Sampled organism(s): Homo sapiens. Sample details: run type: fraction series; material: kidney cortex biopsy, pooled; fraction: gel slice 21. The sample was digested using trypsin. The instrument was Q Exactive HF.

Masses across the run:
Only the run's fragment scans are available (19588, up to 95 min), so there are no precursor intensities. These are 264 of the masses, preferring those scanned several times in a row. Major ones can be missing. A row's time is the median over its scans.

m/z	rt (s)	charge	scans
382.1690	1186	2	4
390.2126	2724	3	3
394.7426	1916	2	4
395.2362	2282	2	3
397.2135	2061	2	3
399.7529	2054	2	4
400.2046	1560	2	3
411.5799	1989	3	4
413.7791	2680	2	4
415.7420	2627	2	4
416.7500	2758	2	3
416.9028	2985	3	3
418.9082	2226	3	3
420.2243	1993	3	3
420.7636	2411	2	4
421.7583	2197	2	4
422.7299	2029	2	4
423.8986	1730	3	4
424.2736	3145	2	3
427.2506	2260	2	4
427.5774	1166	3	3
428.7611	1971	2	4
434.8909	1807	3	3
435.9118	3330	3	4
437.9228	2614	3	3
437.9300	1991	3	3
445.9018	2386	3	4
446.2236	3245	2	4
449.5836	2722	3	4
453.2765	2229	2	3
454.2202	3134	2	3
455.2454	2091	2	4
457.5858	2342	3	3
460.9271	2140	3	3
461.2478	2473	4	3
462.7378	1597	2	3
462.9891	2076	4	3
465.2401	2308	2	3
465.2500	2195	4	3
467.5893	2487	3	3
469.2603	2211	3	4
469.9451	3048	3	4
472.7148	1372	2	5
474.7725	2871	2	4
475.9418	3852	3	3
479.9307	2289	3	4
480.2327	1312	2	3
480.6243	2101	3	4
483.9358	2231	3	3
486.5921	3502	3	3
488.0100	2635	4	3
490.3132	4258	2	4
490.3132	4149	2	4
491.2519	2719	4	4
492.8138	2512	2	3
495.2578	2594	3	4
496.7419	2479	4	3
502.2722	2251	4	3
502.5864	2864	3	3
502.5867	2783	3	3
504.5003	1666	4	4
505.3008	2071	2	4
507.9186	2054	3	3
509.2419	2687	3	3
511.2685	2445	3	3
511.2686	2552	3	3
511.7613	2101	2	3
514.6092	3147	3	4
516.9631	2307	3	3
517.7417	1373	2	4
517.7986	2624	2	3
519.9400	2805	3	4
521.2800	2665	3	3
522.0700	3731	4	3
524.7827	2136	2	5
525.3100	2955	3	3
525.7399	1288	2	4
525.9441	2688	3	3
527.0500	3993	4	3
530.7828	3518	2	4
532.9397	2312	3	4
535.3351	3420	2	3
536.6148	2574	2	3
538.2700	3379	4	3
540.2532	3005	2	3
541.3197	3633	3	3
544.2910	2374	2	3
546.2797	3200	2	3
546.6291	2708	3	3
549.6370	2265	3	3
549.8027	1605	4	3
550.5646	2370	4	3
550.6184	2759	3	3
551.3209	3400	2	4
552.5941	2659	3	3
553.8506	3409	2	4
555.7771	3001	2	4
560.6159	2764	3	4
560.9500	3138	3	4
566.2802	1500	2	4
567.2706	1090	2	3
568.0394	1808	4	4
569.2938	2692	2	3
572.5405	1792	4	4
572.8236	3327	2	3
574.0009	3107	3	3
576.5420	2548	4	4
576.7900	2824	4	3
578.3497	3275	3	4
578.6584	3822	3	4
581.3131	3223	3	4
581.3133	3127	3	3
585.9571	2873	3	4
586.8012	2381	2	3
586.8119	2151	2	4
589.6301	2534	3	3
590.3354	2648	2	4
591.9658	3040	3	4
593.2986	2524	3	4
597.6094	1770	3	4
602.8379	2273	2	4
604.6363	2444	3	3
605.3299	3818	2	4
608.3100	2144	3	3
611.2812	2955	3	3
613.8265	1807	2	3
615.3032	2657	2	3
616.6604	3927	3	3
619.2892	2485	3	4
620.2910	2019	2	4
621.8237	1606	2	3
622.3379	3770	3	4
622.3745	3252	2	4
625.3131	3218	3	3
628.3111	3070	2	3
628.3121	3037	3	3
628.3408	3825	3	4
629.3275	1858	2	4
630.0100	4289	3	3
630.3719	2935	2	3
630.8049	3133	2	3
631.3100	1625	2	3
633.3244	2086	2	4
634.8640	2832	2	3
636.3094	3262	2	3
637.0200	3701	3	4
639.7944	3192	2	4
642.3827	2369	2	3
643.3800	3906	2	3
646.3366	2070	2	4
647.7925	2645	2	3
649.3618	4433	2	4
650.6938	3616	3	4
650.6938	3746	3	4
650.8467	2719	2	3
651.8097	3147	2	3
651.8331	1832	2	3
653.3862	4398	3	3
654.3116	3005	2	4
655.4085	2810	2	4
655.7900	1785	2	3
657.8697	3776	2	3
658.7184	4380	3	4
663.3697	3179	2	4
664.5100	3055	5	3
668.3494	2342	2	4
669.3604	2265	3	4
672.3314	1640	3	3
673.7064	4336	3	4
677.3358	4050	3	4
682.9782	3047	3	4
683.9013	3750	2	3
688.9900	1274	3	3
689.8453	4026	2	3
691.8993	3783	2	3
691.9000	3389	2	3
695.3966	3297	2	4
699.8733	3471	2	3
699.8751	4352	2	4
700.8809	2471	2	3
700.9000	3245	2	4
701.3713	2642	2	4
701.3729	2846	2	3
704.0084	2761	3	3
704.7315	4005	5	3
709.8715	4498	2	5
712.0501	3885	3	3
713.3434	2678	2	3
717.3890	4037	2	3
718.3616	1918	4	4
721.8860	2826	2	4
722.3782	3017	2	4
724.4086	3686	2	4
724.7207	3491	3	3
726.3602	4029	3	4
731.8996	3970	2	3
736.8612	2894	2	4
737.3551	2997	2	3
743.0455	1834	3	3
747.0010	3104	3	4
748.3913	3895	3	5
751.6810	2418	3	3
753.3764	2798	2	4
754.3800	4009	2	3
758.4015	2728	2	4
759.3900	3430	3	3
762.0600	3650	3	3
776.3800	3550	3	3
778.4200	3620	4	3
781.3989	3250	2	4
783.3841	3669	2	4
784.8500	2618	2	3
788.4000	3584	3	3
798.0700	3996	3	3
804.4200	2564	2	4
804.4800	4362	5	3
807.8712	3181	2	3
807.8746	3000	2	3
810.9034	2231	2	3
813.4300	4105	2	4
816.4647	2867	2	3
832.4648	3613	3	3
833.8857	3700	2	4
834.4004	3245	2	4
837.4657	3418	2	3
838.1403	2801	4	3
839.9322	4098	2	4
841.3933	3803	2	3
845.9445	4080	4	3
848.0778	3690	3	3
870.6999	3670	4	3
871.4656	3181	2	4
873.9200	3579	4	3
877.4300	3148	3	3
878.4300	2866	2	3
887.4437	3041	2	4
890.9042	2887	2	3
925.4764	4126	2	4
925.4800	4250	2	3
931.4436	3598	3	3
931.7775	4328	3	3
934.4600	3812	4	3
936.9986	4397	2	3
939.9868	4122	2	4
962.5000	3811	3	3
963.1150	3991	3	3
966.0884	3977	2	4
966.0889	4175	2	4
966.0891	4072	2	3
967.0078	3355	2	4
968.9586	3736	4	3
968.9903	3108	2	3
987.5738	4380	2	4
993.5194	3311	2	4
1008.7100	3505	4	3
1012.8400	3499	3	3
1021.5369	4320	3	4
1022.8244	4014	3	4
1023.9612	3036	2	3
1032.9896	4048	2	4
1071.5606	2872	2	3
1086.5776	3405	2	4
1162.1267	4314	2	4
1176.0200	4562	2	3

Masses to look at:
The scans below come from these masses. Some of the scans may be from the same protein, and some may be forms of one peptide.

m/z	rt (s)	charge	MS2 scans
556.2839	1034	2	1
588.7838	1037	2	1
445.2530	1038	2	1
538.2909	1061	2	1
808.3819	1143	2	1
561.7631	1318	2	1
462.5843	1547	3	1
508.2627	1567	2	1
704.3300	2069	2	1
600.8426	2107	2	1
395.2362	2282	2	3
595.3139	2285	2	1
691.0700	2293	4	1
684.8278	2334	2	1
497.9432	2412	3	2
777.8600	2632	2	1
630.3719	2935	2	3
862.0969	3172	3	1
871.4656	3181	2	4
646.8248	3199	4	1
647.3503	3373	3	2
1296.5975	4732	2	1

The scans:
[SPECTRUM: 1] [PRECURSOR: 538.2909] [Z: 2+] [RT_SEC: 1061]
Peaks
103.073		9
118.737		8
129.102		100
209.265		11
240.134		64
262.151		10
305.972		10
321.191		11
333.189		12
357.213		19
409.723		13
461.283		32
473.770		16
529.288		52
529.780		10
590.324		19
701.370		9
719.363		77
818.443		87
Likeliest peptide: EKVEEKASR
Reliability: 99%
Protein: Parathymosin (PTMS, P20962)
Peak identities:
240.13	b2-H2O+
262.15	y2+
333.19	y3+
357.21	b3+
409.72	y7++
461.28	y4+
473.77	y8++
529.29	precursor-H2O++
529.78	precursor-NH3++
590.32	y5+
719.36	y6+
818.44	y7+

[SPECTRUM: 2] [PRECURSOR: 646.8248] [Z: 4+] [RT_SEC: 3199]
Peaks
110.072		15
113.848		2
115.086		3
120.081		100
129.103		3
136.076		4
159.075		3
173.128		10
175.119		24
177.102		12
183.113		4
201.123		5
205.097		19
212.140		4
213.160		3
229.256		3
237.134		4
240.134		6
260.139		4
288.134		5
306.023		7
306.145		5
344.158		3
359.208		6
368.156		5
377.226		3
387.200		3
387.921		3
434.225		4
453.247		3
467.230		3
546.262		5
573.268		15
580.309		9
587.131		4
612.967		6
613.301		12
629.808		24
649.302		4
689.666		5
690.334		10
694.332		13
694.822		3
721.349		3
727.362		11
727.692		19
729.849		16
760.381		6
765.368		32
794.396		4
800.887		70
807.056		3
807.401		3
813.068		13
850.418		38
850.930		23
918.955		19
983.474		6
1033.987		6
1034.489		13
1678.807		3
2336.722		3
Likeliest peptide: FGTVLTEHVAAAELGARGEEAAGGDR
Reliability: 99%
Protein: 5-hydroxymethyl-dUMP N-hydrolase (DNPH1, O43598)
Peak identities:
110.07	imm(H)
120.08	imm(F)
159.08	internal GT
173.13	internal TV-CO
175.12	y1+
177.10	a2+
183.11	internal TV-H2O
201.12	internal TV
205.10	b2+
213.16	internal VL
237.13	internal HV
288.13	b3-H2O+
306.15	b3+
368.16	internal TEH
387.20	b4-H2O+
434.23	b8-H2O++
546.26	y6+
573.27	y12++
612.97	y19+++
613.30	y19+++ isotope
629.81	y13++
689.67	y21+++
694.33	y14++
727.36	y22+++
727.69	b22+++
729.85	y15++
760.38	y23+++
765.37	y16++
800.89	y17++
813.07	y25+++
850.42	y18++
918.96	y19++
983.47	y20++
1033.99	y21++
1034.49	y21++ isotope

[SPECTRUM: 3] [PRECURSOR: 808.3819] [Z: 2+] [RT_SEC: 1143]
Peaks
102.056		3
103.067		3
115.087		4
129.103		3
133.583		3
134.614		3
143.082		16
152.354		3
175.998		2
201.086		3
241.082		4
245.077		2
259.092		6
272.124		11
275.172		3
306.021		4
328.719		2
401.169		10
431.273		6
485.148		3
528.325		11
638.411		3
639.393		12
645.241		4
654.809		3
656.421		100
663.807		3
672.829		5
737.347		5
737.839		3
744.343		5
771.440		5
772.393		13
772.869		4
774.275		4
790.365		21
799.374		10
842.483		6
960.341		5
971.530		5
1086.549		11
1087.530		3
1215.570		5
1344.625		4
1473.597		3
Likeliest peptide: AAEEEDEADPKRQK
Reliability: 99%
Protein: Parathymosin (PTMS, P20962)
Peak identities:
102.06	imm(E)
115.09	a2+
129.10	y1-H2O+
143.08	b2+
201.09	internal AE
241.08	internal EE-H2O
245.08	internal ED
259.09	internal EE
272.12	b3+
275.17	y2+
401.17	b4+
431.27	y3+
639.39	y5-NH3+
645.24	b6+
656.42	y5+
663.81	y11-H2O++
672.83	y11++
737.35	y12++
771.44	y6+
772.87	y13++
774.28	b7+
799.37	precursor-H2O++
842.48	y7+
960.34	b9+
971.53	y8+
1086.55	y9+
1344.63	y11+

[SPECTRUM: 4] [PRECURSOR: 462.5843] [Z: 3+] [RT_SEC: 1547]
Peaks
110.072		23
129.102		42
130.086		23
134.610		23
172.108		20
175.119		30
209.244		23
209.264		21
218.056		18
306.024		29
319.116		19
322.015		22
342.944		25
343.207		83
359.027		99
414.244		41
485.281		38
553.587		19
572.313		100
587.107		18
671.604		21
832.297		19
Likeliest peptide: LEKSEGGLSAAPAR
Reliability: 90%
Protein: AP-3 complex subunit sigma-2 (AP3S2, P59780) (or a close relative)
Peak identities:
172.11	y3++
175.12	y1+
343.21	y3+
414.24	y4+
485.28	y5+
572.31	y6+

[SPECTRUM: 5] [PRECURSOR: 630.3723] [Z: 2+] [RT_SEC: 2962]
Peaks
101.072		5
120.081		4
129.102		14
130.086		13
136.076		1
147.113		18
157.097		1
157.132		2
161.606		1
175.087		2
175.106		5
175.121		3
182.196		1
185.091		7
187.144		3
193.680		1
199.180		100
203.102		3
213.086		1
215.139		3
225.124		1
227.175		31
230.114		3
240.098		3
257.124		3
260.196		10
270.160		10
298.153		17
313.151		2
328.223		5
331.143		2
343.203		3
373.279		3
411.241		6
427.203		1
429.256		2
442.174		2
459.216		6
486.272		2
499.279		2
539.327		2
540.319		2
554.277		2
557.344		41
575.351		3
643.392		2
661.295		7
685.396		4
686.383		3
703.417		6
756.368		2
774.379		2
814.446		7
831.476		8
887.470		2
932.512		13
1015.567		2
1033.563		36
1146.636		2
Likeliest peptide: LITTQQW(ox)LIK
Reliability: 90%
Protein: ATP synthase F(0) complex subunit a (MT-ATP6, P00846)
Peak identities:
101.07	imm(Q)
129.10	y1-H2O+
130.09	y1-NH3+
147.11	y1+
175.11	internal TT-CO
185.09	internal TT-H2O
187.14	internal IT-CO
199.18	a2+
203.10	internal TT
215.14	internal IT
227.18	b2+
230.11	internal TQ
257.12	internal QQ
260.20	y2+
328.22	b3+
373.28	y3+
459.22	internal TTQQ
539.33	b5-H2O+
557.34	y4-H2O+
575.35	y4+
685.40	b6+
686.38	y5-NH3+
703.42	y5+
814.45	y6-NH3+
831.48	y6+
887.47	b7+
932.51	y7+
1015.57	y8-H2O+
1033.56	y8+
1146.64	y9+

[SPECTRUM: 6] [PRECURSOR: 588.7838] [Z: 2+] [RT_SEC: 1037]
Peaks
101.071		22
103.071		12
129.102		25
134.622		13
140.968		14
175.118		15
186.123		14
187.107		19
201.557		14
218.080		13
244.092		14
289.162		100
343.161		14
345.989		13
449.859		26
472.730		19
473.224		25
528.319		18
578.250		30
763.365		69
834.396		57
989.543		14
Likeliest peptide: VDQAGKSSDNR
Reliability: 99%
Protein: Cold-inducible RNA-binding protein (CIRBP, Q14011)
Peak identities:
101.07	imm(Q)
175.12	y1+
186.12	internal GK
187.11	a2+
244.09	internal DQ
289.16	y2+
343.16	b3+
472.73	y9-H2O++
473.22	y9-NH3++
578.25	y5+
763.37	y7+
834.40	y8+

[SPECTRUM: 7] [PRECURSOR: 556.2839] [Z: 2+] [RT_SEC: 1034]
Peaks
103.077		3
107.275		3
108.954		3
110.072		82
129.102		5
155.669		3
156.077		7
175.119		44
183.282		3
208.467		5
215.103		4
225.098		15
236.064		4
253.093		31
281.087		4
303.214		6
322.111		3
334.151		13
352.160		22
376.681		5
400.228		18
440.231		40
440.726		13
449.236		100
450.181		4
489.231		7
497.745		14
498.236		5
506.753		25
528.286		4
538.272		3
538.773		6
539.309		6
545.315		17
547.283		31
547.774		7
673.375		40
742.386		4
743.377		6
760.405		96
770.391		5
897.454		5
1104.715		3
Likeliest peptide: VDHSQNQKR
Reliability: 99%
Protein: N-alpha-acetyltransferase 50 (NAA50, Q9GZZ1)
Peak identities:
110.07	imm(H)
175.12	y1+
215.10	b2+
225.10	internal HS
253.09	internal DH
303.21	y2+
334.15	b3-H2O+
352.16	b3+
440.23	y7-H2O++
440.73	y7-NH3++
449.24	y7++
497.75	y8-H2O++
498.24	y8-NH3++
506.75	y8++
528.29	y4-NH3+
545.32	y4+
547.28	precursor-H2O++
547.77	precursor-NH3++
673.38	y5+
742.39	y6-H2O+
743.38	y6-NH3+
760.41	y6+
897.45	y7+

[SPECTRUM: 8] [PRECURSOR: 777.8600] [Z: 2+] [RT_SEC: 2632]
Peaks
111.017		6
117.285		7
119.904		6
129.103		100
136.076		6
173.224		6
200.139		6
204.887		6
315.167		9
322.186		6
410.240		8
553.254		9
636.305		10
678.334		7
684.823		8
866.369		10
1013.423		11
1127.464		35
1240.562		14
Likeliest peptide: DAKINFDDNAEFR
Reliability: 99%
Protein: Succinate--CoA ligase [GDP-forming] subunit beta, mitochondrial (SUCLG2, Q96I99)
Peak identities:
200.14	internal AK
315.17	b3+
322.19	y2+
410.24	b4-H2O+
636.31	y5+
684.82	y11++
866.37	y7+
1013.42	y8+
1127.46	y9+
1240.56	y10+

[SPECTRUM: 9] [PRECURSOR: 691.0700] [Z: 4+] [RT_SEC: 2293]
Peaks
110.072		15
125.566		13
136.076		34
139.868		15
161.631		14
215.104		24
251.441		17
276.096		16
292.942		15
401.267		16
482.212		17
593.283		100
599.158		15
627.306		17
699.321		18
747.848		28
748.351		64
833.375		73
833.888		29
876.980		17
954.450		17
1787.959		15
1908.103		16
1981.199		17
Likeliest peptide: VDSAATSGYEIGNPPDYRGQSC(cam)MKR at M+2
Reliability: 90%
Protein: Low molecular weight phosphotyrosine protein phosphatase (ACP1, P24666)
Peak identities:
136.08	imm(Y)
215.10	b2+
593.28	y9++
699.32	y11++
747.85	y12++
748.35	y12++ isotope
833.38	y14++
954.45	y16++

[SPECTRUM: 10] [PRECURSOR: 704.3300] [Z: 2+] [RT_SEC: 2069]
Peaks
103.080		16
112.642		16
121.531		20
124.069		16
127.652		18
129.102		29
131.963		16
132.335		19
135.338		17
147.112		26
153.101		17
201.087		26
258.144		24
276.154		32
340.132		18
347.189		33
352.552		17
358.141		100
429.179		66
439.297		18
Likeliest peptide: unidentified

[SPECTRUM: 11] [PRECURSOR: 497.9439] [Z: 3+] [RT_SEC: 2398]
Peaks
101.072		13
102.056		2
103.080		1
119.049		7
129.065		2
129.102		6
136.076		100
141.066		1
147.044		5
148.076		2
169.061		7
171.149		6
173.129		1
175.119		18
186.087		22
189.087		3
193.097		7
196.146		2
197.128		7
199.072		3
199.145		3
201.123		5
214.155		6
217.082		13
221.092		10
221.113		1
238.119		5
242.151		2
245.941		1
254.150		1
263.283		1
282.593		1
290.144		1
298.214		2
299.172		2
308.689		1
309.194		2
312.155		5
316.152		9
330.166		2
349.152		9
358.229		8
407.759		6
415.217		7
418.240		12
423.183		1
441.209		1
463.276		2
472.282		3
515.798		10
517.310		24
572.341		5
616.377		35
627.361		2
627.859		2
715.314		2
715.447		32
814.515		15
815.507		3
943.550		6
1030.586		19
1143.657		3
Likeliest peptide: YGQISEVVVVKDR
Reliability: 99%
Protein: Cold-inducible RNA-binding protein (CIRBP, Q14011)
Peak identities:
101.07	imm(Q)
102.06	imm(E)
136.08	imm(Y)
171.15	internal VV-CO
173.13	internal IS-CO
175.12	y1+
186.09	internal GQ
189.09	internal SE-CO
193.10	a2+
199.07	internal SE-H2O
199.15	internal VV
201.12	internal IS
214.16	internal QI-CO
217.08	internal SE
221.09	b2+
242.15	internal QI
290.14	y2+
298.21	internal VVV
299.17	internal GQI
308.69	y5++
312.16	internal ISE-H2O
316.15	internal SEV
330.17	internal ISE
349.15	b3+
358.23	y6++
407.76	y7++
415.22	internal SEVV
418.24	y3+
463.28	y8-H2O++
472.28	y8++
515.80	y9++
517.31	y4+
572.34	y10++
616.38	y5+
627.36	y11-H2O++
627.86	y11-NH3++
715.45	y6+
814.52	y7+
943.55	y8+
1030.59	y9+
1143.66	y10+

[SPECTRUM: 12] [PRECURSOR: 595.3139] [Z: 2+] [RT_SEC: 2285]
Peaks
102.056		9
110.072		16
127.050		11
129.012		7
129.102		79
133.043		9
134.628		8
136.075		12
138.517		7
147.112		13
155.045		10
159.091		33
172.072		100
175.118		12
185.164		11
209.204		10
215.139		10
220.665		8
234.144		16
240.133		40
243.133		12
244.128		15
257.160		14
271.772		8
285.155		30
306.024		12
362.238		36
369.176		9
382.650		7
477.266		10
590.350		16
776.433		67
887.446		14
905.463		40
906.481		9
Likeliest peptide: GNLEWLDKSK
Reliability: 99%
Protein: Vacuolar protein-sorting-associated protein 25 (VPS25, Q9BRG1)
Peak identities:
102.06	imm(E)
129.10	y1-H2O+
147.11	y1+
155.05	b2-NH3+
159.09	imm(W)
172.07	b2+
215.14	internal LE-CO
234.14	y2+
243.13	internal LE
244.13	internal DK
257.16	a3+
285.16	b3+
362.24	y3+
477.27	y4+
590.35	y5+
776.43	y6+
905.46	y7+

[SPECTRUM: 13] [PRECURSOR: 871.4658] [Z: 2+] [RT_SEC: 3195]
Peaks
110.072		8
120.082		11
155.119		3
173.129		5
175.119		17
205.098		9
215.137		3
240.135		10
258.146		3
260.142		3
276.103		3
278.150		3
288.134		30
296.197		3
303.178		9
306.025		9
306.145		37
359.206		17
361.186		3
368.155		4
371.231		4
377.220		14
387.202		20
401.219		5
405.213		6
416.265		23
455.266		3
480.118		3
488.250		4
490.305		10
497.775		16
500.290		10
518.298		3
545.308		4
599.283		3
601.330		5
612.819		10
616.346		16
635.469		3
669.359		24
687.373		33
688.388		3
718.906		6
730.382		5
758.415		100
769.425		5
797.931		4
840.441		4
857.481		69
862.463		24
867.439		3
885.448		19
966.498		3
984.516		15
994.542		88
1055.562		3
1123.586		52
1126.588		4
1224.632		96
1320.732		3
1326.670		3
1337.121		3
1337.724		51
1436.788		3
Compared with scan 2, the neutral mass is about 842.35 Da lighter. The peaks in common include scan 2's b2+, b3+ and y1+. Shifted by that mass, divided by the ion's charge: scan 2's y19++ to 497.78 (y10++ here), y21++ to 612.82 (y12++ here).
Likeliest peptide: FGTVLTEHVAAAELGAR
Reliability: 99%
Protein: 5-hydroxymethyl-dUMP N-hydrolase (DNPH1, O43598)
Peak identities:
110.07	imm(H)
120.08	imm(F)
175.12	y1+
205.10	b2+
215.14	internal LT
240.14	internal GTV-H2O
258.15	internal GTV
278.15	a3+
288.13	b3-H2O+
303.18	y3+
306.15	b3+
368.16	internal TEH
371.23	internal GTVL
377.22	a4+
387.20	b4-H2O+
405.21	b4+
416.27	y4+
490.31	a5+
497.78	y10++
500.29	b5-H2O+
518.30	b5+
545.31	y5+
601.33	b6-H2O+
612.82	y12++
616.35	y6+
669.36	y13++
687.37	y7+
718.91	y14++
730.38	b7-H2O+
758.42	y8+
769.43	y15++
797.93	y16++
857.48	y9+
862.46	precursor-H2O++
867.44	b8-H2O+
885.45	b8+
966.50	b9-H2O+
984.52	b9+
994.54	y10+
1055.56	b10+
1123.59	y11+
1126.59	b11+
1224.63	y12+
1326.67	b13+
1337.72	y13+
1436.79	y14+

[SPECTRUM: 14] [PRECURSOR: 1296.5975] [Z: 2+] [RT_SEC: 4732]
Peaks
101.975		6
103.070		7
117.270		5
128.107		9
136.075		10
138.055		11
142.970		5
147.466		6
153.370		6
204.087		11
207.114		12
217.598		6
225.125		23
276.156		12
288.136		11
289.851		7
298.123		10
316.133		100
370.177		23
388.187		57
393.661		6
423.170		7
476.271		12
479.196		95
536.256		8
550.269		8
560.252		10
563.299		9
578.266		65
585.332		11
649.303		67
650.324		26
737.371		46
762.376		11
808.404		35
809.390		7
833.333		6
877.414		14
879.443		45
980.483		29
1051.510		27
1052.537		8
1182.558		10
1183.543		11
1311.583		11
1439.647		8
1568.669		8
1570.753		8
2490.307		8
Likeliest peptide: (ac)-LC(cam)YVALDFEQEMATAASSSSLEK
Reliability: 90%
Protein: Actin, cytoplasmic 2 (ACTG1, P63261) (or a close relative)
Peak identities:
128.11	a1+
136.08	imm(Y)
276.16	y2+
288.14	a2+
298.12	b2-H2O+
316.13	b2+
423.17	internal C(cam)YV
476.27	y4+
479.20	b3+
550.27	a4+
560.25	b4-H2O+
563.30	y5+
578.27	b4+
649.30	b5+
650.32	y6+
737.37	y7+
762.38	b6+
808.40	y8+
877.41	b7+
879.44	y9+
980.48	y10+
1051.51	y11+
1182.56	y12+
1439.65	y14+

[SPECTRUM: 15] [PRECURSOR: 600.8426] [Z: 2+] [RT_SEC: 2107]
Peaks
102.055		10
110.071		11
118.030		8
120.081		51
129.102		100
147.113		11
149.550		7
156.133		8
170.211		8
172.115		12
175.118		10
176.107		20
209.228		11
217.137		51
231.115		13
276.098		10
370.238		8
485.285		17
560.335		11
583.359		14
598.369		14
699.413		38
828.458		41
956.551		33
Likeliest peptide: MIKETLPNVR
Reliability: 99%
Protein: Protein Dr1 (DR1, Q01658)
Peak identities:
102.06	imm(E)
175.12	y1+
217.14	a2+
485.29	y4+
598.37	y5+
699.41	y6+
828.46	y7+
956.55	y8+

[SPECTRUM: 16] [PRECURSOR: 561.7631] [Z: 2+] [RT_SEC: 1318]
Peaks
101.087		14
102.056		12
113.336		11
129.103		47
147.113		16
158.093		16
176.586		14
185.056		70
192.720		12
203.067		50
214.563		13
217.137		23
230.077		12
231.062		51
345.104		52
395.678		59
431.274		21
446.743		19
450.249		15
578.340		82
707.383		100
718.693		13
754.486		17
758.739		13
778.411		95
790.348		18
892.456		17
Likeliest peptide: DDNAEFRQK
Reliability: 99%
Protein: Succinate--CoA ligase [GDP-forming] subunit beta, mitochondrial (SUCLG2, Q96I99)
Peak identities:
102.06	imm(E)
129.10	y1-H2O+
147.11	y1+
203.07	a2+
230.08	internal DN
231.06	b2+
345.10	b3+
431.27	y3+
446.74	y7++
578.34	y4+
707.38	y5+
778.41	y6+
892.46	y7+

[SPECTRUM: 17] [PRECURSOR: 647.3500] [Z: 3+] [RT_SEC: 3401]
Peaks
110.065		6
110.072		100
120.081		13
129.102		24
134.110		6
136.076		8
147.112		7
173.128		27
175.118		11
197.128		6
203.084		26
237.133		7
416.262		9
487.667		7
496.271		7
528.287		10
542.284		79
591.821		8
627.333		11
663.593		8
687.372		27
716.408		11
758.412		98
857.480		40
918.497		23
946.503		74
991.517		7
Likeliest peptide: (ac)-RFGTVLTEHVAAAELGAR
Reliability: 30%
Protein: 5-hydroxymethyl-dUMP N-hydrolase (DNPH1, O43598), if the peptide is right
Peak identities:
110.07	imm(H)
120.08	imm(F)
175.12	y1+
237.13	internal HV
416.26	y4+
528.29	y5-NH3+
542.28	b9++
591.82	b10++
627.33	b11++
687.37	y7+
716.41	b6+
758.41	y8+
857.48	y9+
918.50	a8+
946.50	b8+

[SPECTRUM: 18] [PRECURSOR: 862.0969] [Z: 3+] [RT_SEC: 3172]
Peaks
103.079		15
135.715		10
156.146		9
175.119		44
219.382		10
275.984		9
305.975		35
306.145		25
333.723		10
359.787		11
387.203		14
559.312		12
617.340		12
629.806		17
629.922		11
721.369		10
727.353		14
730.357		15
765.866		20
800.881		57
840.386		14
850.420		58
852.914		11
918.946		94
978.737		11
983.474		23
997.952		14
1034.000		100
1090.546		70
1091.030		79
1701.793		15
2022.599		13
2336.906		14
The same neutral mass as scan 2, in a different charge state and at about the same time. The peaks in common include that scan's b3+, y1+, y13++, y17++, y18++, y19++, y20++ and y21++.
Likeliest peptide: FGTVLTEHVAAAELGARGEEAAGGDR
Reliability: 90%
Protein: 5-hydroxymethyl-dUMP N-hydrolase (DNPH1, O43598)
Peak identities:
175.12	y1+
306.15	b3+
387.20	b4-H2O+
629.81	y13++
800.88	y17++
850.42	y18++
918.95	y19++
983.47	y20++
1034.00	y21++
1090.55	y22++
1091.03	b22++

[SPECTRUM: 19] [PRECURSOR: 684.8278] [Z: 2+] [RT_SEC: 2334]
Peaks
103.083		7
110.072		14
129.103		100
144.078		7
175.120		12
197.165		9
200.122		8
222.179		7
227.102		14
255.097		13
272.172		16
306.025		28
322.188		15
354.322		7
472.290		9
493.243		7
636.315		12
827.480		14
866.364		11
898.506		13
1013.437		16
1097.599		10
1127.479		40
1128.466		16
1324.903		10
Against scan 8, this peptide measures about 186.06 Da lighter. The peaks in common include scan 8's y2+, y5+, y7+, y8+ and y9+.
Likeliest peptide: KINFDDNAEFR
Reliability: 99%
Protein: Succinate--CoA ligase [GDP-forming] subunit beta, mitochondrial (SUCLG2, Q96I99)
Peak identities:
175.12	y1+
322.19	y2+
636.32	y5+
866.36	y7+
1013.44	y8+
1127.48	y9+

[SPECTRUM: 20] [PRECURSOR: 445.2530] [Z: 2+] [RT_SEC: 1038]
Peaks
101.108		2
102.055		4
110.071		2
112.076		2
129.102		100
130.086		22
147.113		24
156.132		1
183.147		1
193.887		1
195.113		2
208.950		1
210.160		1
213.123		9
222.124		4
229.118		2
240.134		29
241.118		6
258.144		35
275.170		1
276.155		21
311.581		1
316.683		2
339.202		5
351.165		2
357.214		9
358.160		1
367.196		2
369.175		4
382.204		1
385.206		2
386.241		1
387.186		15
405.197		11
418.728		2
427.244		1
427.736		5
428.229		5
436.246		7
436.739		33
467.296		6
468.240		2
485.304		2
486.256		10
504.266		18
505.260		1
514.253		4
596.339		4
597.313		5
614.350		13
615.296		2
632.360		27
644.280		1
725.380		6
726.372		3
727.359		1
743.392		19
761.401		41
Likeliest peptide: KEKVEEK
Reliability: 99%
Protein: Parathymosin (PTMS, P20962)
Peak identities:
101.11	a1+
102.06	imm(E)
129.10	y1-H2O+
130.09	y1-NH3+
147.11	y1+
229.12	internal VE
240.13	b2-H2O+
241.12	b2-NH3+
258.14	b2+
276.16	y2+
316.68	y5++
339.20	internal EKV-H2O
357.21	internal EKV
358.16	internal VEE
386.24	b3+
387.19	y3-H2O+
405.20	y3+
436.25	precursor-H2O++
436.74	precursor-NH3++
467.30	b4-H2O+
485.30	b4+
486.26	y4-H2O+
504.27	y4+
596.34	b5-H2O+
614.35	b5+
632.36	y5+
725.38	b6-H2O+
726.37	b6-NH3+
743.39	b6+
761.40	y6+

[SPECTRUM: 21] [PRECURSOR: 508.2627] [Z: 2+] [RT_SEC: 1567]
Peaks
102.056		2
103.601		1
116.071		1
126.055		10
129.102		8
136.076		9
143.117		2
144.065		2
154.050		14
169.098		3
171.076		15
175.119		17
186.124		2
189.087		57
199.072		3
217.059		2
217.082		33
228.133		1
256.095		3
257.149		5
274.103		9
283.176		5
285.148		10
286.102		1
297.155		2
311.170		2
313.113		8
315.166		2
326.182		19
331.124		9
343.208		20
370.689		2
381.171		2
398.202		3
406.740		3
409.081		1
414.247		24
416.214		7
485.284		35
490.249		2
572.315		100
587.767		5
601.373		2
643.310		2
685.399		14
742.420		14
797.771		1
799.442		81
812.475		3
Relative to scan 4, the neutral mass is about 370.22 Da lighter. Recurring here: that scan's y1+, y3+, y4+, y5+ and y6+.
Likeliest peptide: SEGGLSAAPAR
Reliability: 99%
Protein: AP-3 complex subunit sigma-2 (AP3S2, P59780) (or a close relative)
Peak identities:
102.06	imm(E)
169.10	internal AP
175.12	y1+
189.09	a2+
199.07	b2-H2O+
217.08	b2+
228.13	internal GGL
256.10	b3-H2O+
274.10	b3+
311.17	internal AAPA
313.11	b4-H2O+
315.17	internal GGLS
326.18	y3-NH3+
331.12	b4+
343.21	y3+
414.25	y4+
485.28	y5+
572.32	y6+
685.40	y7+
742.42	y8+
799.44	y9+

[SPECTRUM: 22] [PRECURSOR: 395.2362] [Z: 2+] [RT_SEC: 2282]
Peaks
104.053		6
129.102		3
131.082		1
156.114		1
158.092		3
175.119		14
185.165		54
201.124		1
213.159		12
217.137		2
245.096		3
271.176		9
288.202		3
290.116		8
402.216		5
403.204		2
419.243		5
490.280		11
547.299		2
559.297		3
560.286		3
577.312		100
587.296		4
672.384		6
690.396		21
Likeliest peptide: VLSAMIR
Reliability: 99%
Protein: 5-hydroxymethyl-dUMP N-hydrolase (DNPH1, O43598)
Peak identities:
104.05	imm(M)
158.09	y1-NH3+
175.12	y1+
185.17	a2+
201.12	internal LS
213.16	b2+
271.18	y2-NH3+
288.20	y2+
290.12	internal SAM
402.22	y3-NH3+
419.24	y3+
490.28	y4+
559.30	y5-H2O+
560.29	y5-NH3+
577.31	y5+
672.38	y6-H2O+
690.40	y6+

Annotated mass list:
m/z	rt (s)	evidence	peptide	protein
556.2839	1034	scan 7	VDHSQNQKR	NAA50
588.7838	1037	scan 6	VDQAGKSSDNR	CIRBP
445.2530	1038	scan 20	KEKVEEK	PTMS
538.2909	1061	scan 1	EKVEEKASR	PTMS
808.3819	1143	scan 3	AAEEEDEADPKRQK	PTMS
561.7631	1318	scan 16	DDNAEFRQK	SUCLG2
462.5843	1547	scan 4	LEKSEGGLSAAPAR	AP3S2 (or a close relative)
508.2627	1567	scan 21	SEGGLSAAPAR	AP3S2 (or a close relative)
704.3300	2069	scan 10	unlabelled	-
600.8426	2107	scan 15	MIKETLPNVR	DR1
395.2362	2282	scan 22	VLSAMIR	DNPH1
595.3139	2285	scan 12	GNLEWLDKSK	VPS25
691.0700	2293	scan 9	VDSAATSGYEIGNPPDYRGQSC(cam)MKR at M+2	ACP1
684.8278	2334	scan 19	KINFDDNAEFR	SUCLG2
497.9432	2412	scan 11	YGQISEVVVVKDR	CIRBP
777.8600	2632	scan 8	DAKINFDDNAEFR	SUCLG2
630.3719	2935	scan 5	LITTQQW(ox)LIK	MT-ATP6
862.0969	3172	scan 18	FGTVLTEHVAAAELGARGEEAAGGDR	DNPH1
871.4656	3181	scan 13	FGTVLTEHVAAAELGAR	DNPH1
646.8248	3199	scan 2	FGTVLTEHVAAAELGARGEEAAGGDR	DNPH1
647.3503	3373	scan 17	(ac)-RFGTVLTEHVAAAELGAR (only a guess)	DNPH1, if the peptide is right
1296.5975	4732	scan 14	(ac)-LC(cam)YVALDFEQEMATAASSSSLEK	ACTG1 (or a close relative)

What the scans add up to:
- Scans 1, 3 and 20: 3 peptides of Parathymosin (PTMS, P20962). These scans cover residues 21-30 and 82-95 of its 102 residues.
- Scans 2, 13, 18 and 22: 3 peptides of 5-hydroxymethyl-dUMP N-hydrolase (DNPH1, O43598). These scans cover residues 49-74 and 126-132 of its 174 residues. Scan 17 may belong here too.
- Scans 4 and 21: 2 peptides of AP-3 complex subunit sigma-2 (AP3S2, P59780). These scans cover residues 147-160 of its 193 residues. Each could also come from a close relative.
- Scans 6 and 11: 2 peptides of Cold-inducible RNA-binding protein (CIRBP, Q14011). These scans cover residues 29-41 and 79-89 of its 172 residues.
- Scans 8, 16 and 19: 3 peptides of Succinate--CoA ligase [GDP-forming] subunit beta, mitochondrial (SUCLG2, Q96I99). These scans cover residues 257-271 of its 432 residues.